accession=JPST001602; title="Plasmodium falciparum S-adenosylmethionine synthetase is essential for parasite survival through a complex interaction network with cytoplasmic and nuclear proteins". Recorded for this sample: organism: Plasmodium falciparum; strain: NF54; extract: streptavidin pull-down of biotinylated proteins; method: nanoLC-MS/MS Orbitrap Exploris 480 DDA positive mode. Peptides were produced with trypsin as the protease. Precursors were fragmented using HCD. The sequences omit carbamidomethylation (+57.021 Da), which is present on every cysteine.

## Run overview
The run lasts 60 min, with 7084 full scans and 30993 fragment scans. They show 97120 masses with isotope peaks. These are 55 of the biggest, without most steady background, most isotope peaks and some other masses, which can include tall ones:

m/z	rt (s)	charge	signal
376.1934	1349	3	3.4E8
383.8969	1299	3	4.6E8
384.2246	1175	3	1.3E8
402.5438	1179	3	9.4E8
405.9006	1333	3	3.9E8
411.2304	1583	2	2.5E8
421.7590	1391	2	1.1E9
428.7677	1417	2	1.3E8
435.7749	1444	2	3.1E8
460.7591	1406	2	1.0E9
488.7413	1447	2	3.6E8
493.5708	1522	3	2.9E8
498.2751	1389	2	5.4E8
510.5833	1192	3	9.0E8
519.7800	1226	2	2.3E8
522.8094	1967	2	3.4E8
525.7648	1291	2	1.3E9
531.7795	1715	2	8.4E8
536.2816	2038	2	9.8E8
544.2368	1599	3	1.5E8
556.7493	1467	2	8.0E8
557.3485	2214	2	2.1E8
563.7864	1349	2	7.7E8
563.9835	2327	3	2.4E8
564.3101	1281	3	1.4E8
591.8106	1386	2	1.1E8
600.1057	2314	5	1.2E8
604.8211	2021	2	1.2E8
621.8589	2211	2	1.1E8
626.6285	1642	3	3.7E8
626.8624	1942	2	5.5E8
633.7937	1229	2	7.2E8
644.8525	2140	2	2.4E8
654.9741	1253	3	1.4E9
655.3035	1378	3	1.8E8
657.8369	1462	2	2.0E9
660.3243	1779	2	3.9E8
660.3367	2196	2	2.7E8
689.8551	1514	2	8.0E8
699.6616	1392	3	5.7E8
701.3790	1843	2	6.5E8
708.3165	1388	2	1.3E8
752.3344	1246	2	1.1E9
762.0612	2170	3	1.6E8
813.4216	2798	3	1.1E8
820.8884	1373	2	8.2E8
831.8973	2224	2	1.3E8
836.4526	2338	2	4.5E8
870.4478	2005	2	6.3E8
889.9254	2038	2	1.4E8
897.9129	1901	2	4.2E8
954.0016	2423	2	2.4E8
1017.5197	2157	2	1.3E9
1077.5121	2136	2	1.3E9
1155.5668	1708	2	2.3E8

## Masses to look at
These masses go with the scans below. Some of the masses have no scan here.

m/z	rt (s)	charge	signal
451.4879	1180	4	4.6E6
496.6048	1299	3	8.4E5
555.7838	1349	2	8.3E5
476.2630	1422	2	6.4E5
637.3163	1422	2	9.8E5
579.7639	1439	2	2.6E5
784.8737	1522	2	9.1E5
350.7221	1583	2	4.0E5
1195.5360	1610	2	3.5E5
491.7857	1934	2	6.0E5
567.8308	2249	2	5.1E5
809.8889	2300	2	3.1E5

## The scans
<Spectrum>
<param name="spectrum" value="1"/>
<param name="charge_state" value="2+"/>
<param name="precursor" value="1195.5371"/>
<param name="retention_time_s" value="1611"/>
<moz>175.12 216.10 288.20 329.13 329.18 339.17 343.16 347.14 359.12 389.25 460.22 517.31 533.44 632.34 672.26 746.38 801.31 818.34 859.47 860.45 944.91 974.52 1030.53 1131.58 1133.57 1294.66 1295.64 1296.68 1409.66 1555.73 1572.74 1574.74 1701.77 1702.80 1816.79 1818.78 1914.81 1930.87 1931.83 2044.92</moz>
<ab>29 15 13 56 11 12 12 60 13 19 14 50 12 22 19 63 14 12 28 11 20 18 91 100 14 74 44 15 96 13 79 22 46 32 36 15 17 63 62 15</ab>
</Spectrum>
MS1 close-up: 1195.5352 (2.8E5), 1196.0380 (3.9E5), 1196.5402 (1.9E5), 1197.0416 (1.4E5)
Peptide matches:
  MSQINDEYDYTGNINDQTIR 0.99
Assigned peaks: 175.12 -> y1+ +R, 288.20 -> y2+ +I, 389.25 -> y3+ +T, 517.31 -> y4+ +Q, 632.34 -> y5+ +D, 746.38 -> y6+ +N, 859.47 -> y7+ +I, 1030.53 -> y9+ +GN, 1131.58 -> y10+ +T, 1294.66 -> y11+ +Y, 1409.66 -> y12+ +D, 1572.74 -> y13+ +Y, 1701.77 -> y14+ +E, 1816.79 -> y15+ +D, 1930.87 -> y16+ +N, 347.14 -> b3+ +MSQ, 460.22 -> b4+ +I, 818.34 -> b7+ +NDE, 1555.73 -> y13-NH3+, 329.13 -> b3-H2O+, 672.26 -> b6-NH3+, 801.31 -> b7-NH3+, 216.10 -> internal-SQ, 359.12 -> internal-NDE

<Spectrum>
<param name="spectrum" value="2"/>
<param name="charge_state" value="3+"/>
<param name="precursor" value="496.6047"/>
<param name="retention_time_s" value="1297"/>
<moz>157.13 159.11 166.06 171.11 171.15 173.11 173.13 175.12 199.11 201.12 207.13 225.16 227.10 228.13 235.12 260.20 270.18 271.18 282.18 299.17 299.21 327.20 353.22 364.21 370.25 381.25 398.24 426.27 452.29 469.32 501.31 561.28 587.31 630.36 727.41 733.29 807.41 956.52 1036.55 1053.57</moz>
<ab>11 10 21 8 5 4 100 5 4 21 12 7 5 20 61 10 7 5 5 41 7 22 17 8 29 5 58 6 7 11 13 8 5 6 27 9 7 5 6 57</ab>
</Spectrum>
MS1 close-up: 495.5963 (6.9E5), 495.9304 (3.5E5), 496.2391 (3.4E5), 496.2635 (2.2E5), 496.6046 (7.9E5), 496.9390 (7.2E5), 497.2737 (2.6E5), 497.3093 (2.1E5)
Peptide matches:
  TVPHPTQPEINVR 0.99
Assigned peaks: 175.12 -> y1+ +R, 501.31 -> y4+ +INV, 630.36 -> y5+ +E, 727.41 -> y6+ +P, 364.21 -> y6++, 956.52 -> y8+ +TQ, 1053.57 -> y9+ +P, 201.12 -> b2+ +TV, 1036.55 -> y9-NH3+, 173.13 -> a2+, 270.18 -> a3+, 327.20 -> internal-INV, 561.28 -> internal-PHPTQ

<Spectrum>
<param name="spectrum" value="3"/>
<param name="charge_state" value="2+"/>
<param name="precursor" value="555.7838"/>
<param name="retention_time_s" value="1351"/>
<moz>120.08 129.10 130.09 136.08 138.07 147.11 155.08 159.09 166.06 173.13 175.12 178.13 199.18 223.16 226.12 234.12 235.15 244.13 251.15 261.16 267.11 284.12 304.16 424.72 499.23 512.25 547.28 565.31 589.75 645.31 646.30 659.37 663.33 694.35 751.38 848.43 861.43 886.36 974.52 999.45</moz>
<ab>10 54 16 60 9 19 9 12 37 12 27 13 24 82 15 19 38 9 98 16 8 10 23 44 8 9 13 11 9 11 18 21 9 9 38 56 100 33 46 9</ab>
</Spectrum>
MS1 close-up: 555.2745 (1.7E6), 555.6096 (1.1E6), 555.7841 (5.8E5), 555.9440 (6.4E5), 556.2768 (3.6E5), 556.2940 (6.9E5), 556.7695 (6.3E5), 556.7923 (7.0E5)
Peptide matches:
  YVPGELYNR 0.95
Assigned peaks: 175.12 -> y1+ +R, 565.31 -> y4+ +LYN, 694.35 -> y5+ +E, 751.38 -> y6+ +G, 848.43 -> y7+ +P, 424.72 -> y7++, 235.15 -> a2+, 284.12 -> internal-PGE, 136.08 -> Imm-Y

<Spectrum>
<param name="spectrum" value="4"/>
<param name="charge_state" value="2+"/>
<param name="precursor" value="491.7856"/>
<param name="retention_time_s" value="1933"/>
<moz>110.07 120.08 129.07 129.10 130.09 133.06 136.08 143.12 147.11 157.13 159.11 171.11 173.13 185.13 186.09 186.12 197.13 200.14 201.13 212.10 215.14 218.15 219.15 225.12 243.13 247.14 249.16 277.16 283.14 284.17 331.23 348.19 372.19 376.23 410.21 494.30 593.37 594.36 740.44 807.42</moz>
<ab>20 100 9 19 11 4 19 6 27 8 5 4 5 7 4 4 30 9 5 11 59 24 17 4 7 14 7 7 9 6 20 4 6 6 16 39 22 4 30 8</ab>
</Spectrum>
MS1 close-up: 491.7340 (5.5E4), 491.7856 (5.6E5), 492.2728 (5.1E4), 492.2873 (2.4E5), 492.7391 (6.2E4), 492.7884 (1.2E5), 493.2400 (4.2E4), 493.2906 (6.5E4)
Peptide matches:
  EIFVYLAK 0.98
Assigned peaks: 147.11 -> y1+ +K, 218.15 -> y2+ +A, 331.23 -> y3+ +L, 494.30 -> y4+ +Y, 593.37 -> y5+ +V, 740.44 -> y6+ +F, 243.13 -> b2+ +EI, 129.10 -> y1-H2O+, 130.09 -> y1-NH3+, 200.14 -> y2-H2O+, 201.13 -> y2-NH3+, 225.12 -> b2-H2O+, 372.19 -> b3-H2O+, 215.14 -> a2+, 157.13 -> internal-LA-CO, 185.13 -> internal-LA, 219.15 -> internal-FV-CO, 247.14 -> internal-FV, 249.16 -> internal-YL-CO, 277.16 -> internal-YL, 348.19 -> internal-YLA, 376.23 -> internal-VYL, 410.21 -> internal-FVY, 120.08 -> Imm-F, 136.08 -> Imm-Y

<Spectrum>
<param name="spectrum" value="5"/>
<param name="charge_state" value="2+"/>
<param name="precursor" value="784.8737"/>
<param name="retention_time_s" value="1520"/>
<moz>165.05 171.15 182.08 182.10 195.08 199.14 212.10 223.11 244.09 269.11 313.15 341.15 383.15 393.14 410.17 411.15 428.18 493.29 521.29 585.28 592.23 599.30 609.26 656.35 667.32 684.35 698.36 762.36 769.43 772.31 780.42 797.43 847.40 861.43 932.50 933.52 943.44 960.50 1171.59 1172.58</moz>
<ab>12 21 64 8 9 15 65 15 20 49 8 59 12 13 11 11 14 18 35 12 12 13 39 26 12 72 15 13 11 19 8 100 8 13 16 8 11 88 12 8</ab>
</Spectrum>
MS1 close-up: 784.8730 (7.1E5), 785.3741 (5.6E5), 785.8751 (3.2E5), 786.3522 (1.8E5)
Peptide matches:
  VVANHYIYPNESY 0.99
Assigned peaks: 182.08 -> y1+ +Y, 269.11 -> y2+ +S, 609.26 -> y5+ +PNE, 772.31 -> y6+ +Y, 199.14 -> b2+ +VV, 521.29 -> b5+ +ANH, 684.35 -> b6+ +Y, 797.43 -> b7+ +I, 960.50 -> b8+ +Y, 1171.59 -> b10+ +PN, 592.23 -> y5-NH3+, 667.32 -> b6-NH3+, 171.15 -> a2+, 493.29 -> a5+, 656.35 -> a6+, 769.43 -> a7+, 932.50 -> a8+, 212.10 -> internal-PN, 244.09 -> internal-NE, 341.15 -> internal-PNE, 428.18 -> internal-PNES

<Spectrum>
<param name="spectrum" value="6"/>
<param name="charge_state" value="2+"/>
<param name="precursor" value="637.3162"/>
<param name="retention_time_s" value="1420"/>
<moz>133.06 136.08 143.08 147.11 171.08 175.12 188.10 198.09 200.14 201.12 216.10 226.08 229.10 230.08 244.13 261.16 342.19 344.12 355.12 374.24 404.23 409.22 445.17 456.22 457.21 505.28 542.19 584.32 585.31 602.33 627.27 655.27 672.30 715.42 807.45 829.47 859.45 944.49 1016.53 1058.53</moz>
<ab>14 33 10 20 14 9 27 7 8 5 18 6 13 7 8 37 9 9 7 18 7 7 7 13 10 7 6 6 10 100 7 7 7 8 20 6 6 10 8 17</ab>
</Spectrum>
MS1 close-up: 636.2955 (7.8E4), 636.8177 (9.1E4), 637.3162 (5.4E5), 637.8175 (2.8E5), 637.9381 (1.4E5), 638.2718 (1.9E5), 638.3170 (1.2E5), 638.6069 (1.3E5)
Peptide matches:
  NTNDNIPMINK 0.99
Assigned peaks: 147.11 -> y1+ +K, 261.16 -> y2+ +N, 374.24 -> y3+ +I, 505.28 -> y4+ +M, 602.33 -> y5+ +P, 715.42 -> y6+ +I, 829.47 -> y7+ +N, 944.49 -> y8+ +D, 1058.53 -> y9+ +N, 216.10 -> b2+ +NT, 445.17 -> b4+ +ND, 672.30 -> b6+ +NI, 244.13 -> y2-NH3+, 585.31 -> y5-NH3+, 198.09 -> b2-H2O+, 542.19 -> b5-NH3+, 655.27 -> b6-NH3+, 188.10 -> a2+, 229.10 -> internal-PM, 230.08 -> internal-ND, 342.19 -> internal-IPM, 344.12 -> internal-NDN, 456.22 -> internal-NIPM

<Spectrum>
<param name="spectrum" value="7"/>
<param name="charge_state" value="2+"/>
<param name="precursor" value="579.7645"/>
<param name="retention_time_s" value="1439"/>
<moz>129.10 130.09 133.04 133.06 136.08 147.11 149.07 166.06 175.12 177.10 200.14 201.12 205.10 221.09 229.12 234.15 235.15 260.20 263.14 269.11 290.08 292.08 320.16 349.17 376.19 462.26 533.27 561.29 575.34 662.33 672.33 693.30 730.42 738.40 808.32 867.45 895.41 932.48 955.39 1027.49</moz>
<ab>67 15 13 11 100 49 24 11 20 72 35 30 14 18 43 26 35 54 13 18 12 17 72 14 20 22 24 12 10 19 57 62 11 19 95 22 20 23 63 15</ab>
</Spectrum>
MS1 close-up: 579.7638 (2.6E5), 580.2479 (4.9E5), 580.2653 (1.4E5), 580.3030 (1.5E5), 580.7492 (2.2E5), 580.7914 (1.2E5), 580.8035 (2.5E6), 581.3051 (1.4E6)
Peptide matches:
  MCEYIIDSK 0.99
Assigned peaks: 147.11 -> y1+ +K, 234.15 -> y2+ +S, 349.17 -> y3+ +D, 462.26 -> y4+ +I, 575.34 -> y5+ +I, 738.40 -> y6+ +Y, 867.45 -> y7+ +E, 1027.49 -> y8+ +C, 292.08 -> b2+ +MC, 129.10 -> y1-H2O+, 130.09 -> y1-NH3+, 133.04 -> Imm-C(cam), 136.08 -> Imm-Y

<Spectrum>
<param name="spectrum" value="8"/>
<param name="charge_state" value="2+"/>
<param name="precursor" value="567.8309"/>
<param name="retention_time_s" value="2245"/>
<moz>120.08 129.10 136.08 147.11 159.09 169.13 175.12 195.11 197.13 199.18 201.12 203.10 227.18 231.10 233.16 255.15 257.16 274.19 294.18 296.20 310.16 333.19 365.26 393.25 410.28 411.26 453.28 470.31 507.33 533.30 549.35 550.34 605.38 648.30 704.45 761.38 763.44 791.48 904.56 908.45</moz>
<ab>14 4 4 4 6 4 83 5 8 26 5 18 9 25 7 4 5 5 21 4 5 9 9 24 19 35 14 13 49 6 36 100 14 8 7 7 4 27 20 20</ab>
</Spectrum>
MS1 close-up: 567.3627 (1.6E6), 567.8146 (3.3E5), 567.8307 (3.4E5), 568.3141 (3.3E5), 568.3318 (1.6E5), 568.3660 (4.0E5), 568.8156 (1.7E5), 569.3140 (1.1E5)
Peptide matches:
  TEISVGILFR 0.99
Assigned peaks: 175.12 -> y1+ +R, 605.38 -> y5+, 704.45 -> y6+ +V, 791.48 -> y7+ +S, 904.56 -> y8+ +I, 231.10 -> b2+ +TE, 203.10 -> a2+, 120.08 -> Imm-F

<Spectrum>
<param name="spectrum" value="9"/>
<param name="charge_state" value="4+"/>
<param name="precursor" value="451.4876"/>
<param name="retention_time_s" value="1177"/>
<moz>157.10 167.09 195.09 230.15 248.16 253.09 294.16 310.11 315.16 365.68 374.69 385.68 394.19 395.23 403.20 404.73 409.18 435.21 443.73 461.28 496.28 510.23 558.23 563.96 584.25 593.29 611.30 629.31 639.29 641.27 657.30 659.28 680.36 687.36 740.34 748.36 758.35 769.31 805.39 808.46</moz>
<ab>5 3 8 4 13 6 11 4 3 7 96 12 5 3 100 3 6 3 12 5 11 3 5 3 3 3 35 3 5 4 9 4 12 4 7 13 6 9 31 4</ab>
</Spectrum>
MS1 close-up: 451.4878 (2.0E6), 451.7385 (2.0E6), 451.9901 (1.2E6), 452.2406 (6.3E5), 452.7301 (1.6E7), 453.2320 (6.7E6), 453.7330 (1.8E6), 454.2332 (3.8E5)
Peptide matches: unassigned

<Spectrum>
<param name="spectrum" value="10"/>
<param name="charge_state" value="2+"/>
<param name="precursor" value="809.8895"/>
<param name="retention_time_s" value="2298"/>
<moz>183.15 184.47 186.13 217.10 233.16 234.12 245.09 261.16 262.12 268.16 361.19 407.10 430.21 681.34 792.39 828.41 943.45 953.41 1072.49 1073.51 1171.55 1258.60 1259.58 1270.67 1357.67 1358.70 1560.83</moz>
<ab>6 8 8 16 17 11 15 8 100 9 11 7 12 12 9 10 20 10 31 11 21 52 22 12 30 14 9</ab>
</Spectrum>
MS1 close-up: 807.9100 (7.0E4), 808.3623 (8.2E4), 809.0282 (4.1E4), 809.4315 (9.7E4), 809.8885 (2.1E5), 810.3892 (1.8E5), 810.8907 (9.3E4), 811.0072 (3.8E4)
Peptide matches:
  FNVSVEDFYEELK 0.99
Assigned peaks: 681.34 -> y5+, 828.41 -> y6+ +F, 943.45 -> y7+ +D, 1072.49 -> y8+ +E, 1171.55 -> y9+ +V, 1258.60 -> y10+ +S, 1357.67 -> y11+ +V, 262.12 -> b2+ +FN, 361.19 -> b3+ +V, 245.09 -> b2-NH3+, 430.21 -> b4-H2O+, 234.12 -> a2+

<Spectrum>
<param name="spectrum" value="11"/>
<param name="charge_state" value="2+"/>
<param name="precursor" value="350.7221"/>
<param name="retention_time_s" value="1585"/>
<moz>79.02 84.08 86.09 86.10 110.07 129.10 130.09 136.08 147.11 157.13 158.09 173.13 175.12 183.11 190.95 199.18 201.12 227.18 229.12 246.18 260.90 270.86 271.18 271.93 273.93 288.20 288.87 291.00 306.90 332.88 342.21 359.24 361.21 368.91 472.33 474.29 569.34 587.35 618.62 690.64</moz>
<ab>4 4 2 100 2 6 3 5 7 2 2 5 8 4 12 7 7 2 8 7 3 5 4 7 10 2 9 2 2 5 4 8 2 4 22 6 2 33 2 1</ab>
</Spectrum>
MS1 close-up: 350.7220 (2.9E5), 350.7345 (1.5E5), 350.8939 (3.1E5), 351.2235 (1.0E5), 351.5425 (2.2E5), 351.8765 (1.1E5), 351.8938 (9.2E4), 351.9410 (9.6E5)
Peptide matches: no confident match

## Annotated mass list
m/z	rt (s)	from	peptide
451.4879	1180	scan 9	unknown
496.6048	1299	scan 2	TVPHPTQPEINVR
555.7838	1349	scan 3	YVPGELYNR
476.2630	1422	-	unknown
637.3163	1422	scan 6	NTNDNIPMINK
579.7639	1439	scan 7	MCEYIIDSK
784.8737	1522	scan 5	VVANHYIYPNESY
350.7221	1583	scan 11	unknown
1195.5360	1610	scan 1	MSQINDEYDYTGNINDQTIR
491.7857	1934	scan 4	EIFVYLAK
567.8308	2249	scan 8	TEISVGILFR
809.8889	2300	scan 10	FNVSVEDFYEELK